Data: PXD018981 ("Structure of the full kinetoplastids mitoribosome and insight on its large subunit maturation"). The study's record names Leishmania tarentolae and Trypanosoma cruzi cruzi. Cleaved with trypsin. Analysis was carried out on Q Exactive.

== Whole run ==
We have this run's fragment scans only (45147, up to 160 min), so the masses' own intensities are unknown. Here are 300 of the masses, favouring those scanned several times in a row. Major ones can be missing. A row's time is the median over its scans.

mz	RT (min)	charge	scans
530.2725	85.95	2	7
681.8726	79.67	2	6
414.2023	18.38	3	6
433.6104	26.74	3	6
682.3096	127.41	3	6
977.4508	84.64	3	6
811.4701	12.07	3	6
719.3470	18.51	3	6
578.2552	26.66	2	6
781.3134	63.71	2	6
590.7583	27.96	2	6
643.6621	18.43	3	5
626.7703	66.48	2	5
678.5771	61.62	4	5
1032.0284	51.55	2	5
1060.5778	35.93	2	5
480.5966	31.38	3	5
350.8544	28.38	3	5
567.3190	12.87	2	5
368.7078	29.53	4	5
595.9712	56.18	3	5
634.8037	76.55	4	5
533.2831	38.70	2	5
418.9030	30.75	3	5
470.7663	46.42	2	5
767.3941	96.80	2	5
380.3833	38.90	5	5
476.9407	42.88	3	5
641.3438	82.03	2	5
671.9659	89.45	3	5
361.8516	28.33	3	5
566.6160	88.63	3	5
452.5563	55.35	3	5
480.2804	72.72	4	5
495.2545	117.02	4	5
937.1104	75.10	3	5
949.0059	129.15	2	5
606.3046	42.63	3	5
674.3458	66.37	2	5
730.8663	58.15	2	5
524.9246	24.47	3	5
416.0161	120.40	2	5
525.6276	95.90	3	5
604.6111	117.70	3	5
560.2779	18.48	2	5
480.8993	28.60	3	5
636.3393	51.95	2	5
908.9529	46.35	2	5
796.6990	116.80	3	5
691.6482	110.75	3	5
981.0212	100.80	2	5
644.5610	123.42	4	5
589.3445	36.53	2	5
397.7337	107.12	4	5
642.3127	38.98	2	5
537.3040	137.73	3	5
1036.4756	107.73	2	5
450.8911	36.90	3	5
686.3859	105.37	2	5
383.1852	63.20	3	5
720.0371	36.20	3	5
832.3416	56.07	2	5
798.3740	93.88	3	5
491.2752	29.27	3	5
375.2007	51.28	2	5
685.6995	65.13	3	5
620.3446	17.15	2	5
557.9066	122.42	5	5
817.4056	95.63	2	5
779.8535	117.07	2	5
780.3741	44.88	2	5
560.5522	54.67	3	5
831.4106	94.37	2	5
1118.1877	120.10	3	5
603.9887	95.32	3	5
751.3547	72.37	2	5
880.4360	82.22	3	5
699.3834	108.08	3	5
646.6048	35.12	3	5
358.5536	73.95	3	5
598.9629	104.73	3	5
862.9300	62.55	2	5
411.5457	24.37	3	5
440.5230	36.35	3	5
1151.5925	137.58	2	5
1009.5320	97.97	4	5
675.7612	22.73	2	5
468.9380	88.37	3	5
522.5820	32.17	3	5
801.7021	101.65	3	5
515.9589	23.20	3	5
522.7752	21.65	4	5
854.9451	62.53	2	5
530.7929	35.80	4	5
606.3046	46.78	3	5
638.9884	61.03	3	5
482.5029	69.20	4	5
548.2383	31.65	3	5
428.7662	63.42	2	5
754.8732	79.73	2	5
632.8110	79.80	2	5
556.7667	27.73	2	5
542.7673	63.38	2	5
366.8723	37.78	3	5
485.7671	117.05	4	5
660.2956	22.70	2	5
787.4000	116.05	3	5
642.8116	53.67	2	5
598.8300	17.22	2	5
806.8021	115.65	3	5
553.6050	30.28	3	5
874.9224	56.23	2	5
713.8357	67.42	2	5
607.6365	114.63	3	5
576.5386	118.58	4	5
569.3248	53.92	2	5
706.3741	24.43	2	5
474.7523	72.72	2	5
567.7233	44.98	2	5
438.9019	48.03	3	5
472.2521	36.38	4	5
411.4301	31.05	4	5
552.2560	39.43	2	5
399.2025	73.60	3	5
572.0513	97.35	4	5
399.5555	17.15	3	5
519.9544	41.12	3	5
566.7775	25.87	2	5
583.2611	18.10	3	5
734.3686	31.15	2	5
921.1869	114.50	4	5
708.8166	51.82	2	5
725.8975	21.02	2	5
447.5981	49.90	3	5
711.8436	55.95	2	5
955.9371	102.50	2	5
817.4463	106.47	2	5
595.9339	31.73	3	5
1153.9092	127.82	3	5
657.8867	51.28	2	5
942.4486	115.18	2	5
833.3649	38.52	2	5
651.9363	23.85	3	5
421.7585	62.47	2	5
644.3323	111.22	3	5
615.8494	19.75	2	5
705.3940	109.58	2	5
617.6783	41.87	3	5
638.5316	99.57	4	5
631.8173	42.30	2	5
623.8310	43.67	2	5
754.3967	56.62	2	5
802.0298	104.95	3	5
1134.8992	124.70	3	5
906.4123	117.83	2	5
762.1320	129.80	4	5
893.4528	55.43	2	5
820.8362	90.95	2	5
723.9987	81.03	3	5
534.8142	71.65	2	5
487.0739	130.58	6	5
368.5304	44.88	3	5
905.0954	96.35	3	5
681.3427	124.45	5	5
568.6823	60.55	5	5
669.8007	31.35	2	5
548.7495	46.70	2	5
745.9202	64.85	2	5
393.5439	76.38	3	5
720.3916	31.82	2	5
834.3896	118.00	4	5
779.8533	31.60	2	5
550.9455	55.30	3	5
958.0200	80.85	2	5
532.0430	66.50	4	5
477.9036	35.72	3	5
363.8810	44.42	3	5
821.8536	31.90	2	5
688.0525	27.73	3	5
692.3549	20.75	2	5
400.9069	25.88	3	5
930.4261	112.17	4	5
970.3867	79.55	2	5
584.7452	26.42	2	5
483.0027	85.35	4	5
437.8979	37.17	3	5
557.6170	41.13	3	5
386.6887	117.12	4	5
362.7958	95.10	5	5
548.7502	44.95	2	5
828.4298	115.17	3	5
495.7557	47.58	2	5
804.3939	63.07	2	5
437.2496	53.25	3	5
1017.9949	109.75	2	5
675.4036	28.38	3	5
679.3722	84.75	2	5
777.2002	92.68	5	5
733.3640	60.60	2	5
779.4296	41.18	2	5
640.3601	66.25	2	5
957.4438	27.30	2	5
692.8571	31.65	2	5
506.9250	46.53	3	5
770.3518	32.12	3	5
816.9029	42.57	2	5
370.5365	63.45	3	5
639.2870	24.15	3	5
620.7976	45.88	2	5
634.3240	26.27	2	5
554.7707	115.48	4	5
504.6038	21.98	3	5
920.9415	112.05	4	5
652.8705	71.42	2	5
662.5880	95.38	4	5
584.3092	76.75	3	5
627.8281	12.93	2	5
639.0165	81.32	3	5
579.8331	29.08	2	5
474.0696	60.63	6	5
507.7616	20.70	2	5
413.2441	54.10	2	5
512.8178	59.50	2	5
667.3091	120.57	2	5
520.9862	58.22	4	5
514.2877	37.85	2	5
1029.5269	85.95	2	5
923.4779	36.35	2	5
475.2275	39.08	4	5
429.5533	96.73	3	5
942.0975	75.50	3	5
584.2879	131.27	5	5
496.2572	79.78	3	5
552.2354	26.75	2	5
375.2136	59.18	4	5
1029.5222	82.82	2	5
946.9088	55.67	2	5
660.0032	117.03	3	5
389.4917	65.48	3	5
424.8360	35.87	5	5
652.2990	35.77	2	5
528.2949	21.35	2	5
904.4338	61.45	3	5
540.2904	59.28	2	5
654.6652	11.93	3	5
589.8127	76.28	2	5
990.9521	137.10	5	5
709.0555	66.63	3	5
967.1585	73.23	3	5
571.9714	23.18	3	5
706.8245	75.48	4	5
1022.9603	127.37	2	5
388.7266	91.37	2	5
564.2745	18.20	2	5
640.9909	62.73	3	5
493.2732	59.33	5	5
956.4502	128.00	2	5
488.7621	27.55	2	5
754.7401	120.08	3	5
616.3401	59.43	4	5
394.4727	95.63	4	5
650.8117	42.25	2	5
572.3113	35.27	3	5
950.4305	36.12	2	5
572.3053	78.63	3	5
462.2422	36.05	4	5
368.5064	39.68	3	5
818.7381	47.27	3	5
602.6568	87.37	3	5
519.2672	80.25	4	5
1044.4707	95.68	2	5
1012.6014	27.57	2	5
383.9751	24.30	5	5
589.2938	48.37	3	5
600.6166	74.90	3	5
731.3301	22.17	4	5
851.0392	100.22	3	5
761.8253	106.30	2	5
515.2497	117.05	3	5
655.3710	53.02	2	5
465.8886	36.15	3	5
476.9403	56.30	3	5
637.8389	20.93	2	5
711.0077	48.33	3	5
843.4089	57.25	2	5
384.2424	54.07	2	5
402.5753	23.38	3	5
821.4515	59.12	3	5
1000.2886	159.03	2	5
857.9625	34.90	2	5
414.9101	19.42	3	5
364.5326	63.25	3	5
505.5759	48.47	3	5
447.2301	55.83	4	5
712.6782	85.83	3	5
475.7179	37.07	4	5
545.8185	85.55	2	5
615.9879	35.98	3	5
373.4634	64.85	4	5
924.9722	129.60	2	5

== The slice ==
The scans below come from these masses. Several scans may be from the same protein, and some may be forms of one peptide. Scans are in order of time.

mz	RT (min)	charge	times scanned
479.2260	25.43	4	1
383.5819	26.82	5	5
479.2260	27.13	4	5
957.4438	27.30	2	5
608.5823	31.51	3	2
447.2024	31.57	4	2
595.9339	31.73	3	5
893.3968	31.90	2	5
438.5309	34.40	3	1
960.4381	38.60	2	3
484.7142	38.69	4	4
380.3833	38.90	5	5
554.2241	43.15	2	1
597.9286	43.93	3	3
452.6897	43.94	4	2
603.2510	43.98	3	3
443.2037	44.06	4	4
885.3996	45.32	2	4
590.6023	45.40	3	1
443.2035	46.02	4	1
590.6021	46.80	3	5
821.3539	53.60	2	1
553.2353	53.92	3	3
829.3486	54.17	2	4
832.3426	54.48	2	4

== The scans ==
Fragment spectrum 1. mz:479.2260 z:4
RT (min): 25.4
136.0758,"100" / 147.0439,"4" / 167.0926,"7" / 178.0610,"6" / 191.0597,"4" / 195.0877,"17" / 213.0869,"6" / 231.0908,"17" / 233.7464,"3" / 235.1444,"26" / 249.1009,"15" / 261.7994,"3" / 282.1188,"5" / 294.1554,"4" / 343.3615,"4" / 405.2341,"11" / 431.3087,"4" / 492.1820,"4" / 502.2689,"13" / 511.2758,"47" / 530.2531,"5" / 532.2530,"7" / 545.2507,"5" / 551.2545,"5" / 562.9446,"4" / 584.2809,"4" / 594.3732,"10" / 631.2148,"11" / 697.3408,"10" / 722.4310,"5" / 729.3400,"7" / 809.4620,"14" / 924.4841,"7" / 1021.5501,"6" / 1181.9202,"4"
Ranking:
#1 YVGHSM[Oxidation]SDPDSQYRKK - firm, 99%
Identified fragments:
- immonium Y, 136.0758
- int. GH-CO, 167.0926
- int. GH, 195.0877
- int. DP, 213.0869
- a(2), 235.1444
- int. GHS, 282.1188
- int. VGH, 294.1554
- y(6)++, 405.2341
- y(3), 431.3087
- y(8)-H2O++, 502.2689
- y(8)++, 511.2758
- y(13)+++, 532.2530
- y(14)+++, 551.2545
- y(15)+++, 584.2809
- y(4), 594.3732
- y(12)-CH4SO++, 697.3408
- y(5), 722.4310
- y(12)++, 729.3400
- y(6), 809.4620
- y(7), 924.4841
- y(8), 1021.5501

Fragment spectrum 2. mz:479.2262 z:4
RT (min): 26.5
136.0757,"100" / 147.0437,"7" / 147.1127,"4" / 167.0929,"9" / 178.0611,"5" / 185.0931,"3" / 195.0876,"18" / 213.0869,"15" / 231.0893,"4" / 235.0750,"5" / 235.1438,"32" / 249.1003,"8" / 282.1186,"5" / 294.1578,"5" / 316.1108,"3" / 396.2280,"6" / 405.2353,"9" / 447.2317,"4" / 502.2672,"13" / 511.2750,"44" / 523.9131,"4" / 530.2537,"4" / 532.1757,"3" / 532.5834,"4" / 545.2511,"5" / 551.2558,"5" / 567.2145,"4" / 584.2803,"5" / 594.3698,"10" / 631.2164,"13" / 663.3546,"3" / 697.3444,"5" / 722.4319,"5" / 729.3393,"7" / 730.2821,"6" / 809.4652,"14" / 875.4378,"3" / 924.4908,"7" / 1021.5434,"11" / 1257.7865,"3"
Same precursor as scan 1. Recurring here: scan 1's y(6), y(6)++, y(7), y(8), y(8)++, y(12)++, y(14)+++ and y(15)+++.
Ranking:
#1 YVGHSM[Oxidation]SDPDSQYRKK - firm, 99%
Identified fragments:
- immonium Y, 136.0757
- y(1), 147.1127
- int. GH-CO, 167.0929
- int. DP-CO, 185.0931
- int. GH, 195.0876
- int. DP, 213.0869
- int. SM[Oxidation], 235.0750
- a(2), 235.1438
- int. GHS, 282.1186
- int. VGH, 294.1578
- y(6)-H2O++, 396.2280
- y(6)++, 405.2353
- y(8)-H2O++, 502.2672
- y(8)++, 511.2750
- y(14)+++, 551.2558
- y(15)+++, 584.2803
- y(4), 594.3698
- y(12)-CH4SO++, 697.3444
- y(5), 722.4319
- y(12)++, 729.3393
- y(6), 809.4652
- y(7), 924.4908
- y(8), 1021.5434

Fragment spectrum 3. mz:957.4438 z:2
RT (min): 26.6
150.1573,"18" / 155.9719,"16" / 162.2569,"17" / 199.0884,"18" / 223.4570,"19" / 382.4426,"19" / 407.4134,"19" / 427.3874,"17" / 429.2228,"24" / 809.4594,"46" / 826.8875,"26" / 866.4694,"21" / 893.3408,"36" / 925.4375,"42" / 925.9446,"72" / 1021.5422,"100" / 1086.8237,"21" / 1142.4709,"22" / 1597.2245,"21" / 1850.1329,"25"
Ranking:
#1 YVGHSM[Oxidation]SDPDSQYRKK - tentative, 60%
#2 something else - tentative, 40%
Identified fragments:
- y(6), 809.4594
- b(8), 893.3408
- y(8), 1021.5422

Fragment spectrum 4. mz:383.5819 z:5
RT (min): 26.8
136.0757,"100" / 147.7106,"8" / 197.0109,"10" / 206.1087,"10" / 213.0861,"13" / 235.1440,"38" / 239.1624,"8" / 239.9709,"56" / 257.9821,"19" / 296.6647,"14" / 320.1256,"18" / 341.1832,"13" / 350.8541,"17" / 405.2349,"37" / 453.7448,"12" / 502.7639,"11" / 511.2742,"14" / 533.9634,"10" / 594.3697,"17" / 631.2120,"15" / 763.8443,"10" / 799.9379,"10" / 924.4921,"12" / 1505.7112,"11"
The same neutral mass as scan 1, at another charge. Recurring here: that scan's y(4), y(6)++, y(7) and y(8)++.
Ranking:
#1 YVGHSM[Oxidation]SDPDSQYRKK - good, 90%
Identified fragments:
- immonium Y, 136.0757
- int. DP, 213.0861
- a(2), 235.1440
- y(8)+++, 341.1832
- y(6)++, 405.2349
- y(7)-H2O++, 453.7448
- y(8)-NH3++, 502.7639
- y(8)++, 511.2742
- y(4), 594.3697
- y(7), 924.4921

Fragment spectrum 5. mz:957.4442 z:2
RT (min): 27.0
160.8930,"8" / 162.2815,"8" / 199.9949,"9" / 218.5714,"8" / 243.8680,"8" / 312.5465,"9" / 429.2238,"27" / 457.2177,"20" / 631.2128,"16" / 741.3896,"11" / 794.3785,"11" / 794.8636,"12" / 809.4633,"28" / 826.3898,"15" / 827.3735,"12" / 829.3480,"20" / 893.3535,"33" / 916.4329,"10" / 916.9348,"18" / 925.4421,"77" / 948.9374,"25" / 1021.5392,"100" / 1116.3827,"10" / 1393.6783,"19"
Ranking:
#1 YVGHSM[Oxidation]SDPDSQYRKK - good, 90%
Identified fragments:
- a(4), 429.2238
- b(4), 457.2177
- y(14)-CH4SO++, 794.3785
- y(6), 809.4633
- y(14)++, 826.3898
- b(8)-CH4SO, 829.3480
- b(8), 893.3535
- precursor-CH4SO++, 925.4421
- precursor-NH3++, 948.9374
- y(8), 1021.5392
- y(12)-CH4SO, 1393.6783

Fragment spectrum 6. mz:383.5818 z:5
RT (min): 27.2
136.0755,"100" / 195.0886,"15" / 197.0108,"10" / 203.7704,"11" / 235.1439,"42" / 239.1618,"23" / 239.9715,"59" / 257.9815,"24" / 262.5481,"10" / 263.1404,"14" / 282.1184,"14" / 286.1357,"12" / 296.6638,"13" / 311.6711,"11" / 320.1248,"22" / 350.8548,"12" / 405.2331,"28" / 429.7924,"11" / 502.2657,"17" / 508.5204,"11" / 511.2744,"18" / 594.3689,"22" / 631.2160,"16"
The same precursor as scan 4 and at about the same time. Shared peaks include scan 4's y(4), y(6)++ and y(8)++.
Ranking:
#1 YVGHSM[Oxidation]SDPDSQYRKK - good, 90%
Identified fragments:
- immonium Y, 136.0755
- int. GH, 195.0886
- a(2), 235.1439
- b(2), 263.1404
- int. GHS, 282.1184
- y(6)++, 405.2331
- y(8)-H2O++, 502.2657
- y(8)++, 511.2744
- y(4), 594.3689

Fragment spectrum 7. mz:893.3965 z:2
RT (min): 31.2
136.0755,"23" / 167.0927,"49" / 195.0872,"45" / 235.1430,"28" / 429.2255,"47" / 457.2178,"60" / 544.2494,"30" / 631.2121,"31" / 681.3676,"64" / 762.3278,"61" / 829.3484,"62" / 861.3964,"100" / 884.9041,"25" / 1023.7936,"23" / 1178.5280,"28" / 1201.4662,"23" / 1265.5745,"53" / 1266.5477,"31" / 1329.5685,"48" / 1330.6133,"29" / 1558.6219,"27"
Relative to scan 5, the neutral mass is about 128.10 Da lighter. Shared peaks include scan 5's b(4). Shifted by that mass, divided by the ion's charge: that scan's y(6) to 681.3676 (y(5) here), y(14)++ to 762.3278 (y(13)++ here).
Ranking:
#1 YVGHSM[Oxidation]SDPDSQYRK - good, 90%
Identified fragments:
- immonium Y, 136.0755
- a(2), 235.1430
- a(4), 429.2255
- b(4), 457.2178
- b(5), 544.2494
- y(5), 681.3676
- y(13)++, 762.3278
- b(8)-CH4SO, 829.3484
- precursor-CH4SO++, 861.3964
- y(11)-CH4SO, 1265.5745
- y(11), 1329.5685

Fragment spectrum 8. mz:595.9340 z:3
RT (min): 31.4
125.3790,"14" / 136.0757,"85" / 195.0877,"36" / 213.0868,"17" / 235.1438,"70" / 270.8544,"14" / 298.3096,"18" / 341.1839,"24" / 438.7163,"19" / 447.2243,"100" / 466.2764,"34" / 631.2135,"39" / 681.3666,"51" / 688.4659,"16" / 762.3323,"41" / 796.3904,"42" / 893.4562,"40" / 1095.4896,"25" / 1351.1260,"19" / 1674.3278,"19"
Relative to scan 6, this peptide measures about 128.09 Da lighter. Shifted by that mass, divided by the ion's charge: that scan's y(4) to 466.2764 (y(3) here), y(6)++ to 341.1839 (y(5)++ here), y(8)++ to 447.2243 (y(7)++ here).
Ranking:
#1 YVGHSM[Oxidation]SDPDSQYRK - good, 90%
Identified fragments:
- immonium Y, 136.0757
- int. GH, 195.0877
- int. DP, 213.0868
- a(2), 235.1438
- y(5)++, 341.1839
- y(7)-NH3++, 438.7163
- y(7)++, 447.2243
- y(3), 466.2764
- y(5), 681.3666
- y(13)++, 762.3323
- y(6), 796.3904
- y(7), 893.4562
- y(9), 1095.4896

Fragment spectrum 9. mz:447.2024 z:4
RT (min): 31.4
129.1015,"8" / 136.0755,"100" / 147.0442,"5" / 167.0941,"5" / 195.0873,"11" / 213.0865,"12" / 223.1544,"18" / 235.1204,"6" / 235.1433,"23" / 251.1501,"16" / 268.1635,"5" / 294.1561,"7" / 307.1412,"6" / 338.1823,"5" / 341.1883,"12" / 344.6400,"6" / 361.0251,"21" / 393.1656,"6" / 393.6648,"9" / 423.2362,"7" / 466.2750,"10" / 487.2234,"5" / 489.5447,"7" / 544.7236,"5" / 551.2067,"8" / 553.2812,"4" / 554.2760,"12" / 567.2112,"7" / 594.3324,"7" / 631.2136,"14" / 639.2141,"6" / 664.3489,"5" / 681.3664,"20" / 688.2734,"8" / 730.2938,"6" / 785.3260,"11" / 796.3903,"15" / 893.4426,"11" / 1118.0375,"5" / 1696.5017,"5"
The same neutral mass as scan 8, in a different charge state and at about the same time. The peaks in common include scan 8's y(3), y(5), y(5)++, y(6) and y(7).
Ranking:
#1 YVGHSM[Oxidation]SDPDSQYRK - good, 90%
Identified fragments:
- y(1)-H2O, 129.1015
- immonium Y, 136.0755
- int. GH, 195.0873
- int. DP, 213.0865
- a(2), 235.1433
- int. VGH, 294.1561
- y(5)++, 341.1883
- y(3), 466.2750
- y(12)+++, 489.5447
- y(4), 594.3324
- y(5), 681.3664
- y(6), 796.3903
- y(7), 893.4426
Probably co-isolated: HLTAMPHDEC[Carbamidomethyl]K, charge 3, m/z 446.87; its peaks: b(2) 251.1501, y(2) 307.1412, b(4) 423.2362, y(4) 551.2067, b(5) 554.2760, y(6) 785.3260

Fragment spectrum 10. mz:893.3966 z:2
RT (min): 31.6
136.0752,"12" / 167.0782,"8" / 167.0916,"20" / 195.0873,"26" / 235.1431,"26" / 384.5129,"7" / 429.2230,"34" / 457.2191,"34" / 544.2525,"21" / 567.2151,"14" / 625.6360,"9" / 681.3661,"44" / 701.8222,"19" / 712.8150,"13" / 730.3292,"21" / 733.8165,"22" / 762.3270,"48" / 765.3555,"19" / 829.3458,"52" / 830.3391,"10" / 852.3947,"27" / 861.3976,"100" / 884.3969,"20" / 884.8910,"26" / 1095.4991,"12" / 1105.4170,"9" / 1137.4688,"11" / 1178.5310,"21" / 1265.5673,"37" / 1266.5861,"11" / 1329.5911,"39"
The same precursor as scan 7 and at about the same time. Shared peaks include scan 7's b(4), b(5), y(5), y(11) and y(13)++.
Ranking:
#1 YVGHSM[Oxidation]SDPDSQYRK - good, 90%
Identified fragments:
- immonium Y, 136.0752
- int. GH-CO, 167.0916
- int. GH, 195.0873
- a(2), 235.1431
- a(4), 429.2230
- b(4), 457.2191
- b(5), 544.2525
- y(5), 681.3661
- y(12)-CH4SO++, 701.8222
- y(13)-CH4SO++, 730.3292
- y(12)++, 733.8165
- y(13)++, 762.3270
- b(8)-CH4SO, 829.3458
- precursor-CH4SO++, 861.3976
- precursor-H2O++, 884.3969
- precursor-NH3++, 884.8910
- y(9), 1095.4991
- b(10), 1105.4170
- y(11)-CH4SO, 1265.5673
- y(11), 1329.5911

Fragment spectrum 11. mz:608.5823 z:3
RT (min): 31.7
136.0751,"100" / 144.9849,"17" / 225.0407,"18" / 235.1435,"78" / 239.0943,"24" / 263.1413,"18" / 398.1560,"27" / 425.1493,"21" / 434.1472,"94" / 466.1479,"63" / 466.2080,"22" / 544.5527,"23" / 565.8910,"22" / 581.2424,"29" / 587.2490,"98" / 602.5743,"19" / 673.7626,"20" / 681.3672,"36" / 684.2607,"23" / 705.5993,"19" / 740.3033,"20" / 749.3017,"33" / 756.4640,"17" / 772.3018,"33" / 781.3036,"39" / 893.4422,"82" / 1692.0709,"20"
Ranking:
#1 YVGHSM[Oxidation]SDPDSQYRK and a calcium ion in place of two protons (+37.947 Da), position not fixed by the fragments - tentative, 40%
#2 something else - tentative, 60%
Identified fragments:
- immonium Y, 136.0751
- a(2), 235.1435
- b(2), 263.1413
- b(8)++, 466.1479
- precursor-CH4SO+++, 587.2490
- precursor-H2O+++, 602.5743
- y(5), 681.3672
- y(11)++, 684.2607
- y(13)-CH4SO++, 749.3017
- y(13)-H2O++, 772.3018
- y(13)++, 781.3036
- y(7), 893.4422

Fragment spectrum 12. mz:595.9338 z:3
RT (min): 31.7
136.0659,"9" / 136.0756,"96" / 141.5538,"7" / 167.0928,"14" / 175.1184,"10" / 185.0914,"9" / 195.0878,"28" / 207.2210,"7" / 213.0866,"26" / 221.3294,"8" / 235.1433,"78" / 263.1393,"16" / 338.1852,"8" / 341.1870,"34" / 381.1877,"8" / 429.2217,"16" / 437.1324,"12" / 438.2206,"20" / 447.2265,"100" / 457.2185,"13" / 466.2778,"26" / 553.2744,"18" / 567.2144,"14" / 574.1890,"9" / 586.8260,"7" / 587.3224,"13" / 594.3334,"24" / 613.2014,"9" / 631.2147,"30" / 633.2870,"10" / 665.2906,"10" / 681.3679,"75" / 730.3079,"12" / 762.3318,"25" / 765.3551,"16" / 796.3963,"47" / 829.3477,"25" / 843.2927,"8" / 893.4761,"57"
The same precursor as scan 8 and at about the same time. Recurring here: that scan's y(3), y(5), y(5)++, y(6), y(7)++ and y(13)++.
Ranking:
#1 YVGHSM[Oxidation]SDPDSQYRK - firm, 99%
Identified fragments:
- immonium Y, 136.0756
- int. GH-CO, 167.0928
- int. DP-CO, 185.0914
- int. GH, 195.0878
- int. DP, 213.0866
- a(2), 235.1433
- b(2), 263.1393
- y(5)++, 341.1870
- int. VGHS, 381.1877
- a(4), 429.2217
- int. SM[Oxidation]SD, 437.1324
- y(7)-H2O++, 438.2206
- y(7)++, 447.2265
- b(4), 457.2185
- y(3), 466.2778
- y(4), 594.3334
- y(11)-CH4SO++, 633.2870
- y(11)++, 665.2906
- y(5), 681.3679
- y(13)++, 762.3318
- y(6), 796.3963
- b(8)-CH4SO, 829.3477

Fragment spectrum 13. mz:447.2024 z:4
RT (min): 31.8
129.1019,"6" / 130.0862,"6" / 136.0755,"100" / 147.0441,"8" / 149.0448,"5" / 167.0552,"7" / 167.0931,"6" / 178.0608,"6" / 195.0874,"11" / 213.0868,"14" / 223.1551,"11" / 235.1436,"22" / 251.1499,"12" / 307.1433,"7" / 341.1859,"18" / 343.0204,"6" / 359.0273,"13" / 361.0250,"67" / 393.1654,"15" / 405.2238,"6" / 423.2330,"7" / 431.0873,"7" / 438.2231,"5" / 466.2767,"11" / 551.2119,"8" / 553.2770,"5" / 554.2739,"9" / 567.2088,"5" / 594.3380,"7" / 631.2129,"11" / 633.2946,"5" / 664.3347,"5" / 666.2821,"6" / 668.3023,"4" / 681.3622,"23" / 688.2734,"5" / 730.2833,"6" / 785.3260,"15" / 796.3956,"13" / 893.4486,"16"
The same precursor as scan 9 and at about the same time. Recurring here: scan 9's y(3), y(4), y(5), y(5)++, y(6) and y(7).
Ranking:
#1 YVGHSM[Oxidation]SDPDSQYRK - good, 90%
Identified fragments:
- y(1)-H2O, 129.1019
- y(1)-NH3, 130.0862
- immonium Y, 136.0755
- int. GH-CO, 167.0931
- int. GH, 195.0874
- int. DP, 213.0868
- a(2), 235.1436
- y(5)++, 341.1859
- y(7)-H2O++, 438.2231
- y(3), 466.2767
- y(4), 594.3380
- y(5)-NH3, 664.3347
- y(5), 681.3622
- y(6), 796.3956
- y(7), 893.4486

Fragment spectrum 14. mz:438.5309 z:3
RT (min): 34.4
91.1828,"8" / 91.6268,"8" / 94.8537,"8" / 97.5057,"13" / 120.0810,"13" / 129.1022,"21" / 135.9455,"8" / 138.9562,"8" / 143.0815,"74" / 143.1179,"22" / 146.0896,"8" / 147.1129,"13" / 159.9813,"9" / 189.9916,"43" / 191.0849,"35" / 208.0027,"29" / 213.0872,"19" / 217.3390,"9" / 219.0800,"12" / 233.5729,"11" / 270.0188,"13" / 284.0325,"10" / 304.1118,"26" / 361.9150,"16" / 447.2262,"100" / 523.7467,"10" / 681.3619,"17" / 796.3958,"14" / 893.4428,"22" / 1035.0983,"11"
Relative to scan 12, this peptide measures about 472.21 Da lighter. The peaks in common include scan 12's y(5), y(6) and y(7)++.
Ranking:
#1 SMSDPDSQYRK - firm, 99%
Identified fragments:
- y(1)-H2O, 129.1022
- y(1), 147.1129
- a(2), 191.0849
- b(2), 219.0800
- y(7)++, 447.2262
- y(5), 681.3619
- y(6), 796.3958
- y(7), 893.4428

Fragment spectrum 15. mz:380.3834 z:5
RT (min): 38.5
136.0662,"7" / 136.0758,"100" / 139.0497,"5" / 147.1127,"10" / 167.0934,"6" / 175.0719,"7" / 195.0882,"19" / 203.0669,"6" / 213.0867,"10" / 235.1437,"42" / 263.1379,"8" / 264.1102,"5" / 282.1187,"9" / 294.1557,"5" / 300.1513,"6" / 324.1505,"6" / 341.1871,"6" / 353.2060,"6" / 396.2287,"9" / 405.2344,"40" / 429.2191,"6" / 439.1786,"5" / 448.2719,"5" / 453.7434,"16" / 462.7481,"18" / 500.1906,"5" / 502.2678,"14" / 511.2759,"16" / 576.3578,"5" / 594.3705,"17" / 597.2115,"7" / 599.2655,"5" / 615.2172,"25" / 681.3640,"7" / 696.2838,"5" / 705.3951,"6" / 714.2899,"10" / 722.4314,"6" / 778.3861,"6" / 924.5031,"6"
Relative to scan 6, this peptide measures about 15.99 Da lighter. Recurring here: scan 6's b(2), y(4), y(6)++ and y(8)++.
Ranking:
#1 YVGHSMSDPDSQYRKK - good, 90%
Identified fragments:
- immonium Y, 136.0758
- y(1), 147.1127
- int. GH-CO, 167.0934
- int. SD-CO, 175.0719
- int. GH, 195.0882
- int. SD, 203.0669
- int. DP, 213.0867
- a(2), 235.1437
- b(2), 263.1379
- int. GHS-H2O, 264.1102
- int. GHS, 282.1187
- int. VGH, 294.1557
- y(8)+++, 341.1871
- y(5)-NH3++, 353.2060
- y(6)-H2O++, 396.2287
- y(6)++, 405.2344
- b(8)++, 439.1786
- y(7)-H2O++, 453.7434
- y(7)++, 462.7481
- y(8)-H2O++, 502.2678
- y(8)++, 511.2759
- y(4)-H2O, 576.3578
- y(4), 594.3705
- y(5)-NH3, 705.3951
- y(5), 722.4314

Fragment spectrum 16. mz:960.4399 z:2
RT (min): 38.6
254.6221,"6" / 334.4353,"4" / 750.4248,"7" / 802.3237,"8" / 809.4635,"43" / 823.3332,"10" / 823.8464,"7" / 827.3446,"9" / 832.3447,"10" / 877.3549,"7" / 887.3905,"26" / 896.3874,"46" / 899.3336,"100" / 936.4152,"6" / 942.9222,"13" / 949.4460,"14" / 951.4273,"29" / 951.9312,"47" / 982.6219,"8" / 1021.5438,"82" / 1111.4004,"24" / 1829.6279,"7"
Ranking:
#1 YVGHSMSDPDSQYRKK and a sodium ion in place of a proton (+21.982 Da), position not fixed by the fragments - tentative, 40%
#2 something else - tentative, 60%
Identified fragments:
- y(6), 809.4635
- b(14)++, 823.3332
- b(15)++, 887.3905
- b(8), 899.3336
- precursor-H2O++, 951.4273
- precursor-NH3++, 951.9312
- y(8), 1021.5438
- b(10), 1111.4004

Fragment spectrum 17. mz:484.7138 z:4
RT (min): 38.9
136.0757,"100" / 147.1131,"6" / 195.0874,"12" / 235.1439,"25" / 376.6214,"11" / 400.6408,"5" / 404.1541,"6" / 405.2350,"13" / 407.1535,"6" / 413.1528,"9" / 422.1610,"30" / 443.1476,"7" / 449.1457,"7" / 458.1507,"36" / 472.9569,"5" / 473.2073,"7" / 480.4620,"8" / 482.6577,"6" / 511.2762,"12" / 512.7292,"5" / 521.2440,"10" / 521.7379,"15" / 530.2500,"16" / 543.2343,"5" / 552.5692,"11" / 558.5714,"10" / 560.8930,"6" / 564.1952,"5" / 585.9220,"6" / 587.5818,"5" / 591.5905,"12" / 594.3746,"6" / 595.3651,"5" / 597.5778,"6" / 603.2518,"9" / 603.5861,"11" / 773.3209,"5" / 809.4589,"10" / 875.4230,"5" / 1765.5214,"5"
Ranking:
#1 YVGHSMSDPDSQYRKK and a calcium ion in place of two protons (+37.947 Da), position not fixed by the fragments - tentative, 40%
#2 something else - tentative, 60%
Identified fragments:
- immonium Y, 136.0757
- y(1), 147.1131
- int. GH, 195.0874
- a(2), 235.1439
- y(6)++, 405.2350
- b(8)-H2O++, 449.1457
- b(8)++, 458.1507
- precursor-NH3++++, 480.4620
- y(8)++, 511.2762
- y(14)+++, 558.5714
- b(10)++, 564.1952
- y(15)+++, 591.5905
- y(4), 594.3746
- y(6), 809.4589

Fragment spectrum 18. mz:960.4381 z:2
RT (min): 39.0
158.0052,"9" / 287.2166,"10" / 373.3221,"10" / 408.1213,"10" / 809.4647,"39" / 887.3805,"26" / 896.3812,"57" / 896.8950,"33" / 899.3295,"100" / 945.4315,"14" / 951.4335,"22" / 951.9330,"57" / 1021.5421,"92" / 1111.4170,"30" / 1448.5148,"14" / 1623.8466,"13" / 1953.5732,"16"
Ranking:
#1 YVGHSMSDPDSQYRKK plus a sodium ion in place of a proton (+21.982 Da), site not determined - tentative, 40%
#2 something else - tentative, 60%
Identified fragments:
- y(6), 809.4647
- b(15)++, 887.3805
- b(8), 899.3295
- precursor-H2O++, 951.4335
- precursor-NH3++, 951.9330
- y(8), 1021.5421
- b(10), 1111.4170

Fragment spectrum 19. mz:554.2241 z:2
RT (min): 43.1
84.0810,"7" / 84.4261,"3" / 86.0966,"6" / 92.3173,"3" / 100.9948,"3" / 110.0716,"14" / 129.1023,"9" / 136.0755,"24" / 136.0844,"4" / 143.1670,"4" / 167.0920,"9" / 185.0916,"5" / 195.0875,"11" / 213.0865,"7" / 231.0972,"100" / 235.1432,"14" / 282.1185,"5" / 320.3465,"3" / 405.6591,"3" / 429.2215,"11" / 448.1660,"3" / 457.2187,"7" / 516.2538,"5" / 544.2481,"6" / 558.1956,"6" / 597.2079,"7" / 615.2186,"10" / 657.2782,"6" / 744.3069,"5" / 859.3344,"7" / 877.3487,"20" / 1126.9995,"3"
Ranking:
#1 YVGHSMSDPD - fair, 75%
#2 something else - speculative, 25%
Identified fragments:
- immonium H, 110.0716
- immonium Y, 136.0755
- int. GH-CO, 167.0920
- int. GH, 195.0875
- y(2)-H2O, 213.0865
- y(2), 231.0972
- a(2), 235.1432
- int. GHS, 282.1185
- a(4), 429.2215
- b(4), 457.2187
- a(5), 516.2538
- b(5), 544.2481
- b(6)-H2O, 657.2782
- b(7)-H2O, 744.3069
- b(8)-H2O, 859.3344
- b(8), 877.3487

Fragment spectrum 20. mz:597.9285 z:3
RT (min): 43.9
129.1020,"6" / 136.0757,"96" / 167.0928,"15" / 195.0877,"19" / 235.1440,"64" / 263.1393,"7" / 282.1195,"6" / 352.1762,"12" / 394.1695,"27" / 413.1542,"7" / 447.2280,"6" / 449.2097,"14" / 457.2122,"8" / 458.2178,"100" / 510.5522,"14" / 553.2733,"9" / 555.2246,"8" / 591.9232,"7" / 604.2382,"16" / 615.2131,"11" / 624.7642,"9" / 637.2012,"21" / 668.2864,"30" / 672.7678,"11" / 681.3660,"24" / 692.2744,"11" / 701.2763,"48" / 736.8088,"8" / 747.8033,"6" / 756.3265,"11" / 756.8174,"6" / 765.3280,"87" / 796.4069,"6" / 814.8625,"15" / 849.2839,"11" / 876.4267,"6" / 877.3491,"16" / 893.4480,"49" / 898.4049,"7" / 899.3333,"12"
Compared with scan 9, this peptide measures about 5.98 Da heavier. The peaks in common include that scan's y(5), y(6) and y(7).
Ranking:
#1 YVGHSMSDPDSQYRK with a sodium ion in place of a proton (+21.982 Da) (unlocalised) - good, 90%
Identified fragments:
- y(1)-H2O, 129.1020
- immonium Y, 136.0757
- int. GH-CO, 167.0928
- int. GH, 195.0877
- a(2), 235.1440
- b(2), 263.1393
- int. GHS, 282.1195
- y(7)++, 447.2280
- b(4), 457.2122
- y(13)+++, 510.5522
- precursor-H2O+++, 591.9232
- y(10)++, 624.7642
- y(11)++, 668.2864
- y(5), 681.3660
- y(12)++, 736.8088
- y(13)-H2O++, 756.3265
- y(13)-NH3++, 756.8174
- y(13)++, 765.3280
- y(6), 796.4069
- y(14)++, 814.8625
- y(7)-NH3, 876.4267
- y(7), 893.4480
- b(8), 899.3333

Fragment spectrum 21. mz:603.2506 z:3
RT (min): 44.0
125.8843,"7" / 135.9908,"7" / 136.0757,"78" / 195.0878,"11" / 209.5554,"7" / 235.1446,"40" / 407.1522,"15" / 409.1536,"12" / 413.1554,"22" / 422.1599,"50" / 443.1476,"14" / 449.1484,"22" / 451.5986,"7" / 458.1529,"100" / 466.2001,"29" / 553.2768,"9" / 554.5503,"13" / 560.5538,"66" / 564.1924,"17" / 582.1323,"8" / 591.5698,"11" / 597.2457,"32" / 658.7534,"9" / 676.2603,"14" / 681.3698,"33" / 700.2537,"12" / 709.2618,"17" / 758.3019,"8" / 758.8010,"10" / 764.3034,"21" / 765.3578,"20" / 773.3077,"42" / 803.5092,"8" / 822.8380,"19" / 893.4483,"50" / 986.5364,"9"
Ranking:
#1 YVGHSMSDPDSQYRK plus a calcium ion in place of two protons (+37.947 Da), site not determined - tentative, 40%
#2 something else - tentative, 60%
Identified fragments:
- immonium Y, 136.0757
- int. GH, 195.0878
- a(2), 235.1446
- b(8)-H2O++, 449.1484
- b(8)++, 458.1529
- b(10)++, 564.1924
- precursor-H2O+++, 597.2457
- y(11)++, 676.2603
- y(5), 681.3698
- y(13)-H2O++, 764.3034
- y(13)++, 773.3077
- y(14)++, 822.8380
- y(7), 893.4483

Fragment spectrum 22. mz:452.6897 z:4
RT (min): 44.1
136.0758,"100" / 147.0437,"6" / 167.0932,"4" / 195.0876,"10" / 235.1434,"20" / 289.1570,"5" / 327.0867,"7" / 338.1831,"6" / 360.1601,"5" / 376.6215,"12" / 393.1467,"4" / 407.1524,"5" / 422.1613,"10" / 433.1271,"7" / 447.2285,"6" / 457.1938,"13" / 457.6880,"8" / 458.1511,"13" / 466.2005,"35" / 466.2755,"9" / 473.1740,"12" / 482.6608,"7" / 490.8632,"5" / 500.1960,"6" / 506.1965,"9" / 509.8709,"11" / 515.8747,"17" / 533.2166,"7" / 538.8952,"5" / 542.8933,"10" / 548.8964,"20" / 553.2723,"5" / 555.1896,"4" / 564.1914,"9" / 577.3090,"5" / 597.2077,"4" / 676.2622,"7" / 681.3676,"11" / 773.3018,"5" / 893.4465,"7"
Relative to scan 20, the neutral mass is about 15.97 Da heavier. Recurring here: that scan's y(5), y(7) and y(7)++. Moved by the same mass, divided by the ion's charge: scan 20's y(11)++ to 676.2622, y(13)++ to 773.3018, y(13)+++ to 515.8747.
Ranking:
#1 YVGHSMSDPDSQYRK and a calcium ion in place of two protons (+37.947 Da), position not fixed by the fragments - good, 90%
Identified fragments:
- immonium Y, 136.0758
- int. GH-CO, 167.0932
- int. GH, 195.0876
- a(2), 235.1434
- y(4)-NH3++, 289.1570
- y(7)++, 447.2285
- b(8)++, 458.1511
- y(3), 466.2755
- y(13)+++, 515.8747
- y(14)+++, 548.8964
- b(10)-H2O++, 555.1896
- b(10)++, 564.1914
- y(4)-NH3, 577.3090
- y(11)++, 676.2622
- y(5), 681.3676
- y(13)++, 773.3018
- y(7), 893.4465

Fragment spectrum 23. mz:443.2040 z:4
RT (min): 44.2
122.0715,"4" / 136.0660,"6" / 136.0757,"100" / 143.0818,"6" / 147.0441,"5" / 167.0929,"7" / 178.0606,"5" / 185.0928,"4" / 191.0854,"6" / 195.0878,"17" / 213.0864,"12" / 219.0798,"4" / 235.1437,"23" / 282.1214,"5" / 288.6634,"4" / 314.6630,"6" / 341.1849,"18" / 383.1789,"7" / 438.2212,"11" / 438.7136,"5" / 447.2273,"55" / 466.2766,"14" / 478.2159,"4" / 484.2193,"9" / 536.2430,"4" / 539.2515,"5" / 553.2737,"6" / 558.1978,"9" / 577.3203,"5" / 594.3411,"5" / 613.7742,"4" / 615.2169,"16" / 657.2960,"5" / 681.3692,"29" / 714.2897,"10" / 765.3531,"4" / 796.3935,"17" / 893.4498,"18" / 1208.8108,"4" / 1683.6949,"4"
Relative to scan 12, this peptide measures about 15.99 Da lighter. The peaks in common include scan 12's y(3), y(4), y(5), y(5)++, y(6) and y(7)++. Moved by the same mass, divided by the ion's charge: scan 12's y(11)++ to 657.2960.
Ranking:
#1 YVGHSMSDPDSQYRK - firm, 99%
Identified fragments:
- immonium Y, 136.0757
- int. GH-CO, 167.0929
- int. DP-CO, 185.0928
- int. SM-CO, 191.0854
- int. GH, 195.0878
- int. DP, 213.0864
- int. SM, 219.0798
- a(2), 235.1437
- int. GHS, 282.1214
- y(5)++, 341.1849
- y(7)-H2O++, 438.2212
- y(7)-NH3++, 438.7136
- y(7)++, 447.2273
- y(3), 466.2766
- y(12)+++, 484.2193
- y(14)+++, 536.2430
- y(9)-H2O++, 539.2515
- y(4)-NH3, 577.3203
- y(4), 594.3411
- y(10)++, 613.7742
- y(11)++, 657.2960
- y(5), 681.3692
- y(6), 796.3935
- y(7), 893.4498

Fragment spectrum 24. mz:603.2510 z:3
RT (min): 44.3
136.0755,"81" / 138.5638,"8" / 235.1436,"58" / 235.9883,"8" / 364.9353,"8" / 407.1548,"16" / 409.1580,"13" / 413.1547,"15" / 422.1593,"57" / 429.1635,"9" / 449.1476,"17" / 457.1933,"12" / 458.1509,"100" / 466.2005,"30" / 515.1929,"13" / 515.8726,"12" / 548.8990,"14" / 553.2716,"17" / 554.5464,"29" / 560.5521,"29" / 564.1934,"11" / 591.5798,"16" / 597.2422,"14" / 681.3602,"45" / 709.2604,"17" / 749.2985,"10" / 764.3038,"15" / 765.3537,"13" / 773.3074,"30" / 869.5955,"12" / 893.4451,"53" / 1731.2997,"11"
Ranking:
#1 YVGHSMSDPDSQYRK with a calcium ion in place of two protons (+37.947 Da) (unlocalised) - tentative, 40%
#2 something else - tentative, 60%
Identified fragments:
- immonium Y, 136.0755
- a(2), 235.1436
- b(8)-H2O++, 449.1476
- b(8)++, 458.1509
- y(8)-NH3++, 515.1929
- y(13)+++, 515.8726
- y(14)+++, 548.8990
- b(10)++, 564.1934
- precursor-H2O+++, 597.2422
- y(5), 681.3602
- y(13)-H2O++, 764.3038
- y(13)++, 773.3074
- y(7), 893.4451

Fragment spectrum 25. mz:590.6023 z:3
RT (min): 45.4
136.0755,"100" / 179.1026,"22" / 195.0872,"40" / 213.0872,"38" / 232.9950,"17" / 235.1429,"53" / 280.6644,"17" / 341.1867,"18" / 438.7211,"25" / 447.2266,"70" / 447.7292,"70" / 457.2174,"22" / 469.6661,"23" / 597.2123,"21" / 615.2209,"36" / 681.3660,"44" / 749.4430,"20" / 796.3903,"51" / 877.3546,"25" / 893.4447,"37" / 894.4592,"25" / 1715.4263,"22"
Same neutral mass as scan 23, in a different charge state. Recurring here: that scan's y(5), y(5)++, y(6), y(7) and y(7)++.
Ranking:
#1 YVGHSMSDPDSQYRK - good, 90%
Identified fragments:
- immonium Y, 136.0755
- int. GH, 195.0872
- int. DP, 213.0872
- a(2), 235.1429
- y(5)++, 341.1867
- y(7)++, 447.2266
- y(7)++ iso1, 447.7292
- b(4), 457.2174
- y(5), 681.3660
- y(6), 796.3903
- b(8), 877.3546
- y(7), 893.4447

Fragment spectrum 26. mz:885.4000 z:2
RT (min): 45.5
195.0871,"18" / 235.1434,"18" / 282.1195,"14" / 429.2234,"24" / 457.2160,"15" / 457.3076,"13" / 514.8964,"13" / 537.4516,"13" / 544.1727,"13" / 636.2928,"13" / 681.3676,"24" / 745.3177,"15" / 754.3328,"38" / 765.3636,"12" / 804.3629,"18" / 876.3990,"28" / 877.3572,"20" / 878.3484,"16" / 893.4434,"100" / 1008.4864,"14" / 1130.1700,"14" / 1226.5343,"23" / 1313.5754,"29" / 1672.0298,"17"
Same neutral mass as scan 25, at another charge and at about the same time. Shared peaks include that scan's b(4), b(8), y(5) and y(7).
Ranking:
#1 YVGHSMSDPDSQYRK - good, 90%
Identified fragments:
- int. GH, 195.0871
- a(2), 235.1434
- int. GHS, 282.1195
- a(4), 429.2234
- b(4), 457.2160
- y(5), 681.3676
- y(13)-H2O++, 745.3177
- y(13)++, 754.3328
- precursor-H2O++, 876.3990
- b(8), 877.3572
- y(7), 893.4434
- y(8), 1008.4864
- y(10), 1226.5343
- y(11), 1313.5754

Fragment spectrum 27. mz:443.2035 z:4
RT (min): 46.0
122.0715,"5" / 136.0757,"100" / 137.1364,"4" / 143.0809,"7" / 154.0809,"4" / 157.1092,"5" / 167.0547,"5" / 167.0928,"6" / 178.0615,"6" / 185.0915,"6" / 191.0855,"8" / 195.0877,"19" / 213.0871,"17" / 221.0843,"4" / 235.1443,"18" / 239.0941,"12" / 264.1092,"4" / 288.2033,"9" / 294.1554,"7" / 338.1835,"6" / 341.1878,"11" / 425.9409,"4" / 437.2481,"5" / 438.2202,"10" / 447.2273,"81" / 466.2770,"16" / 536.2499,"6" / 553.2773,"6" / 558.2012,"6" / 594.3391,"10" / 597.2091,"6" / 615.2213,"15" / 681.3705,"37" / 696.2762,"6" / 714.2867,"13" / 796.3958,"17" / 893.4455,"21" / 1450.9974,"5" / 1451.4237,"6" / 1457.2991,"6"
Same neutral mass as scan 25, in a different charge state. The peaks in common include scan 25's y(5), y(5)++, y(6), y(7) and y(7)++.
Ranking:
#1 YVGHSMSDPDSQYRK - good, 90%
Identified fragments:
- immonium Y, 136.0757
- int. GH-CO, 167.0928
- int. DP-CO, 185.0915
- int. GH, 195.0877
- int. DP, 213.0871
- a(2), 235.1443
- int. VGH, 294.1554
- y(5)++, 341.1878
- y(7)-H2O++, 438.2202
- y(7)++, 447.2273
- y(3), 466.2770
- y(14)+++, 536.2499
- y(4), 594.3391
- y(5), 681.3705
- y(6), 796.3958
- y(7), 893.4455

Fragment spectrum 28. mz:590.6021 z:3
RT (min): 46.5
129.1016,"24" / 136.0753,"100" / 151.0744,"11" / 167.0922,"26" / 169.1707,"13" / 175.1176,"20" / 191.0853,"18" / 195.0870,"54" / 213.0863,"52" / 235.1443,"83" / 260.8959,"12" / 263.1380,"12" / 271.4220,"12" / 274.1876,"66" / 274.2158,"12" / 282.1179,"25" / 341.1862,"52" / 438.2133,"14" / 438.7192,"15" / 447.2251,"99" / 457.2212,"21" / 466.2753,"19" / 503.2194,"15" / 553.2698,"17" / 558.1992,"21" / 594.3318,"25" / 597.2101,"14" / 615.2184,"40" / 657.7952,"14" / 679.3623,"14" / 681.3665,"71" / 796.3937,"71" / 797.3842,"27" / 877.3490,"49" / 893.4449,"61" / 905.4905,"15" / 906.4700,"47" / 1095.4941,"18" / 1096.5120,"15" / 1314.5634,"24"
The same neutral mass as scan 27, at another charge and at about the same time. Shared peaks include scan 27's y(3), y(4), y(5), y(5)++, y(6), y(7) and y(7)++.
Ranking:
#1 YVGHSMSDPDSQYRK - firm, 99%
Identified fragments:
- y(1)-H2O, 129.1016
- immonium Y, 136.0753
- int. GH-CO, 167.0922
- int. GH, 195.0870
- int. DP, 213.0863
- a(2), 235.1443
- b(2), 263.1380
- int. GHS, 282.1179
- y(5)++, 341.1862
- y(7)++, 447.2251
- b(4), 457.2212
- y(3), 466.2753
- y(13)+++, 503.2194
- y(4), 594.3318
- y(5), 681.3665
- y(6), 796.3937
- b(8), 877.3490
- y(7), 893.4449
- y(9), 1095.4941

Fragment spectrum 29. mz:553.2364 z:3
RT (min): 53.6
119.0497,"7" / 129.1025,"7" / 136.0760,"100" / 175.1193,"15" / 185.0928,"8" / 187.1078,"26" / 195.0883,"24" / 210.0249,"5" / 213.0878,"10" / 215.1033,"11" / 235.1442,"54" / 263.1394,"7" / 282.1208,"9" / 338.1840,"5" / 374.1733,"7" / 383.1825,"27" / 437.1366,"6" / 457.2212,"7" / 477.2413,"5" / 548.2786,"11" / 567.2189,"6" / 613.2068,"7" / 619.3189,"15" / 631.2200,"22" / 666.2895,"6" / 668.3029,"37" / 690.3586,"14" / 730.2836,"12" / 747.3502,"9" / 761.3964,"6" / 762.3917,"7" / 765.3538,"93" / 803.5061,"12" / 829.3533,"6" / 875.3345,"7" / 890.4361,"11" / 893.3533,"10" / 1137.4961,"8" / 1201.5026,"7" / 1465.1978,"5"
Against scan 12, the neutral mass is about 128.09 Da lighter. The peaks in common include that scan's b(2) and b(4). Moved by the same mass, divided by the ion's charge: scan 12's y(3) to 338.1840 (y(2) here), y(6) to 668.3029 (y(5) here), y(7)++ to 383.1825 (y(6)++ here).
Ranking:
#1 YVGHSM[Oxidation]SDPDSQYR - good, 90%
Identified fragments:
- immonium Y, 136.0760
- y(1), 175.1193
- int. DP-CO, 185.0928
- int. GH, 195.0883
- int. DP, 213.0878
- a(2), 235.1442
- b(2), 263.1394
- int. GHS, 282.1208
- y(2), 338.1840
- y(6)-H2O++, 374.1733
- y(6)++, 383.1825
- int. SM[Oxidation]SD, 437.1366
- b(4), 457.2212
- y(5), 668.3029
- y(6)-H2O, 747.3502
- y(6), 765.3538
- precursor++, 829.3533
- b(8)-H2O, 875.3345
- b(8), 893.3533
- y(10), 1201.5026

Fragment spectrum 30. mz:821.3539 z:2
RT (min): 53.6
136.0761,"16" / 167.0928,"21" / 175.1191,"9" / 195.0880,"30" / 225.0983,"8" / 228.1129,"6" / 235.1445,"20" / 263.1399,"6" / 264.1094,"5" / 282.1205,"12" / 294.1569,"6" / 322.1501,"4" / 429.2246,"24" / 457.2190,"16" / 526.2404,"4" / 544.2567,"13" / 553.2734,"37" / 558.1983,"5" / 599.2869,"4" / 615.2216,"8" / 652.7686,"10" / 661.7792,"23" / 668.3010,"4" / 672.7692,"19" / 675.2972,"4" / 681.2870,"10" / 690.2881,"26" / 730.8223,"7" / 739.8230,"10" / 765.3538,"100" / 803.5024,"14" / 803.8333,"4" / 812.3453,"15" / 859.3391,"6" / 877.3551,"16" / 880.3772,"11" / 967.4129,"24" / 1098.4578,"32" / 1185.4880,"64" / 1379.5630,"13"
Compared with scan 29, the neutral mass is about 15.99 Da lighter. Shared peaks include scan 29's b(2), b(4), y(1), y(5) and y(6). Shifted by that mass: scan 29's b(8) to 877.3551, y(10) to 1185.4880.
Ranking:
#1 YVGHSMSDPDSQYR - firm, 99%
Identified fragments:
- immonium Y, 136.0761
- int. GH-CO, 167.0928
- y(1), 175.1191
- int. GH, 195.0880
- int. HS, 225.0983
- a(2), 235.1445
- b(2), 263.1399
- int. GHS-H2O, 264.1094
- int. GHS, 282.1205
- int. VGH, 294.1569
- a(4), 429.2246
- b(4), 457.2190
- b(5)-H2O, 526.2404
- b(5), 544.2567
- y(4), 553.2734
- b(12)++, 652.7686
- y(11)++, 661.7792
- y(5), 668.3010
- b(6), 675.2972
- y(12)-H2O++, 681.2870
- y(12)++, 690.2881
- y(13)-H2O++, 730.8223
- y(13)++, 739.8230
- y(6), 765.3538
- precursor-H2O++, 812.3453
- b(8)-H2O, 859.3391
- b(8), 877.3551
- y(7), 880.3772
- y(8), 967.4129
- y(9), 1098.4578
- y(10), 1185.4880
- y(12), 1379.5630

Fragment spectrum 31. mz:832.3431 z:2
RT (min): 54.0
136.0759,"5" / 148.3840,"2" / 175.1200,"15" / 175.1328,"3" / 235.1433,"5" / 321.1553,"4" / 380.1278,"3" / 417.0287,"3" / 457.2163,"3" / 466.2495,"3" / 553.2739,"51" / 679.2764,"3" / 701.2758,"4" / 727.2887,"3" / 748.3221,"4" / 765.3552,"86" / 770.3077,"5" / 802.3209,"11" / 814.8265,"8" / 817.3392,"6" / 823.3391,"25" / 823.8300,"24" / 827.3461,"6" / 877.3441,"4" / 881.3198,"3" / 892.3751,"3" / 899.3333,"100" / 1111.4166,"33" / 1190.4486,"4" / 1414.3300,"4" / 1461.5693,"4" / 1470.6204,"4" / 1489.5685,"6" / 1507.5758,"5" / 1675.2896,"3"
Ranking:
#1 YVGHSMSDPDSQYR with a sodium ion in place of a proton (+21.982 Da) (unlocalised) - tentative, 40%
#2 something else - tentative, 60%
Identified fragments:
- immonium Y, 136.0759
- y(1), 175.1200
- a(2), 235.1433
- y(2)-NH3, 321.1553
- b(4), 457.2163
- y(4), 553.2739
- y(12)++, 701.2758
- y(6)-NH3, 748.3221
- y(6), 765.3552
- precursor-H2O++, 823.3391
- precursor-NH3++, 823.8300
- b(8)-H2O, 881.3198
- b(8), 899.3333
- b(10), 1111.4166
- y(10)-NH3, 1190.4486
- a(13), 1461.5693
- b(13), 1489.5685

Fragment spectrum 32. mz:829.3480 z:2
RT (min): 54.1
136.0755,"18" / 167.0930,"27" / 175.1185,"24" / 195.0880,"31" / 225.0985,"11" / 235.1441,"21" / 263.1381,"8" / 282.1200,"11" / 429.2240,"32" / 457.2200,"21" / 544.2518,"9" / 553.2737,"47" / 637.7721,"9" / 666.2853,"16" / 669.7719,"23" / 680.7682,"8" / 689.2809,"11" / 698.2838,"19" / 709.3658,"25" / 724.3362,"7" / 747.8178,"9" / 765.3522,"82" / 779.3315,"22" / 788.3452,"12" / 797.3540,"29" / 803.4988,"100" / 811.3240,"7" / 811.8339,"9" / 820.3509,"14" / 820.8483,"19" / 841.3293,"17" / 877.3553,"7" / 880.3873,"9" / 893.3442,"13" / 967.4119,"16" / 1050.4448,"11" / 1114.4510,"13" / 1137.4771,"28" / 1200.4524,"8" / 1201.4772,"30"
The same neutral mass as scan 29, in a different charge state. Shared peaks include that scan's b(2), b(4), b(8), y(1), y(6) and y(10).
Ranking:
#1 YVGHSM[Oxidation]SDPDSQYR - firm, 99%
Identified fragments:
- immonium Y, 136.0755
- int. GH-CO, 167.0930
- y(1), 175.1185
- int. GH, 195.0880
- int. HS, 225.0985
- a(2), 235.1441
- b(2), 263.1381
- int. GHS, 282.1200
- a(4), 429.2240
- b(4), 457.2200
- b(5), 544.2518
- y(4), 553.2737
- y(11)-CH4SO++, 637.7721
- y(12)-CH4SO++, 666.2853
- y(11)++, 669.7719
- y(12)-H2O++, 689.2809
- y(12)++, 698.2838
- y(13)++, 747.8178
- y(6), 765.3522
- precursor-CH4SO++, 797.3540
- precursor-H2O++, 820.3509
- precursor-H2O++ iso1, 820.8483
- y(7), 880.3873
- b(8), 893.3442
- y(8), 967.4119
- y(9)-CH4SO, 1050.4448
- y(9), 1114.4510
- y(10)-CH4SO, 1137.4771
- y(10), 1201.4772

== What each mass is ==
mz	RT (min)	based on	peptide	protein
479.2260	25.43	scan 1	YVGHSM[Oxidation]SDPDSQYRKK	Pyruvate dehydrogenase E1 component subunit alpha (O96865)
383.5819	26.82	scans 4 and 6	YVGHSM[Oxidation]SDPDSQYRKK	Pyruvate dehydrogenase E1 component subunit alpha (O96865)
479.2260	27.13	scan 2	YVGHSM[Oxidation]SDPDSQYRKK	Pyruvate dehydrogenase E1 component subunit alpha (O96865)
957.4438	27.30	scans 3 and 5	YVGHSM[Oxidation]SDPDSQYRKK	Pyruvate dehydrogenase E1 component subunit alpha (O96865)
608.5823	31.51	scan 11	YVGHSM[Oxidation]SDPDSQYRK plus a calcium ion in place of two protons (+37.947 Da), site not determined (only a guess)	Pyruvate dehydrogenase E1 component subunit alpha (O96865), if the peptide is right
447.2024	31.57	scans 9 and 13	YVGHSM[Oxidation]SDPDSQYRK	Pyruvate dehydrogenase E1 component subunit alpha (O96865)
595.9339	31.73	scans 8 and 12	YVGHSM[Oxidation]SDPDSQYRK	Pyruvate dehydrogenase E1 component subunit alpha (O96865)
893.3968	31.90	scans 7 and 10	YVGHSM[Oxidation]SDPDSQYRK	Pyruvate dehydrogenase E1 component subunit alpha (O96865)
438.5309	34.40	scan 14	SMSDPDSQYRK	Pyruvate dehydrogenase E1 component subunit alpha (O96865)
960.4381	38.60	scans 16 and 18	YVGHSMSDPDSQYRKK + a sodium ion in place of a proton (+21.982 Da) (site open) (only a guess)	Pyruvate dehydrogenase E1 component subunit alpha (O96865), if the peptide is right
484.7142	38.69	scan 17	YVGHSMSDPDSQYRKK plus a calcium ion in place of two protons (+37.947 Da), site not determined (only a guess)	Pyruvate dehydrogenase E1 component subunit alpha (O96865), if the peptide is right
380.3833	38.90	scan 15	YVGHSMSDPDSQYRKK	Pyruvate dehydrogenase E1 component subunit alpha (O96865)
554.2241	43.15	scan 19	YVGHSMSDPD (uncertain)	Pyruvate dehydrogenase E1 component subunit alpha (O96865), if the peptide is right
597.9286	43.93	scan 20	YVGHSMSDPDSQYRK with a sodium ion in place of a proton (+21.982 Da); the site is not settled	Pyruvate dehydrogenase E1 component subunit alpha (O96865)
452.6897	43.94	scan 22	YVGHSMSDPDSQYRK, carrying a calcium ion in place of two protons (+37.947 Da) at an undetermined site	Pyruvate dehydrogenase E1 component subunit alpha (O96865)
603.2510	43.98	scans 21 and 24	YVGHSMSDPDSQYRK, carrying a calcium ion in place of two protons (+37.947 Da) at an undetermined site (only a guess)	Pyruvate dehydrogenase E1 component subunit alpha (O96865), if the peptide is right
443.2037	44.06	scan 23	YVGHSMSDPDSQYRK	Pyruvate dehydrogenase E1 component subunit alpha (O96865)
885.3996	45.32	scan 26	YVGHSMSDPDSQYRK	Pyruvate dehydrogenase E1 component subunit alpha (O96865)
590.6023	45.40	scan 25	YVGHSMSDPDSQYRK	Pyruvate dehydrogenase E1 component subunit alpha (O96865)
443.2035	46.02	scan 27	YVGHSMSDPDSQYRK	Pyruvate dehydrogenase E1 component subunit alpha (O96865)
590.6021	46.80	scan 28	YVGHSMSDPDSQYRK	Pyruvate dehydrogenase E1 component subunit alpha (O96865)
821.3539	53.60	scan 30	YVGHSMSDPDSQYR	Pyruvate dehydrogenase E1 component subunit alpha (O96865)
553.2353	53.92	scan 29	YVGHSM[Oxidation]SDPDSQYR	Pyruvate dehydrogenase E1 component subunit alpha (O96865)
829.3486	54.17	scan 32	YVGHSM[Oxidation]SDPDSQYR	Pyruvate dehydrogenase E1 component subunit alpha (O96865)
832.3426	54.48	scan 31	YVGHSMSDPDSQYR, carrying a sodium ion in place of a proton (+21.982 Da) at an undetermined site (only a guess)	Pyruvate dehydrogenase E1 component subunit alpha (O96865), if the peptide is right

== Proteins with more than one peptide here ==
- Scans 1, 2, 4, 5, 6, 7, 8, 9, 10, 12, 13, 14, 15, 20, 22, 23, 25, 26, 27, 28, 29, 30 and 32: 4 peptides of Pyruvate dehydrogenase E1 component subunit alpha (C3747_2g671, O96865, Trypanosoma cruzi). These scans cover residues 280-295 of its 378 residues. Scans 3, 11, 16, 17, 18, 19, 21, 24 and 31 may belong here too.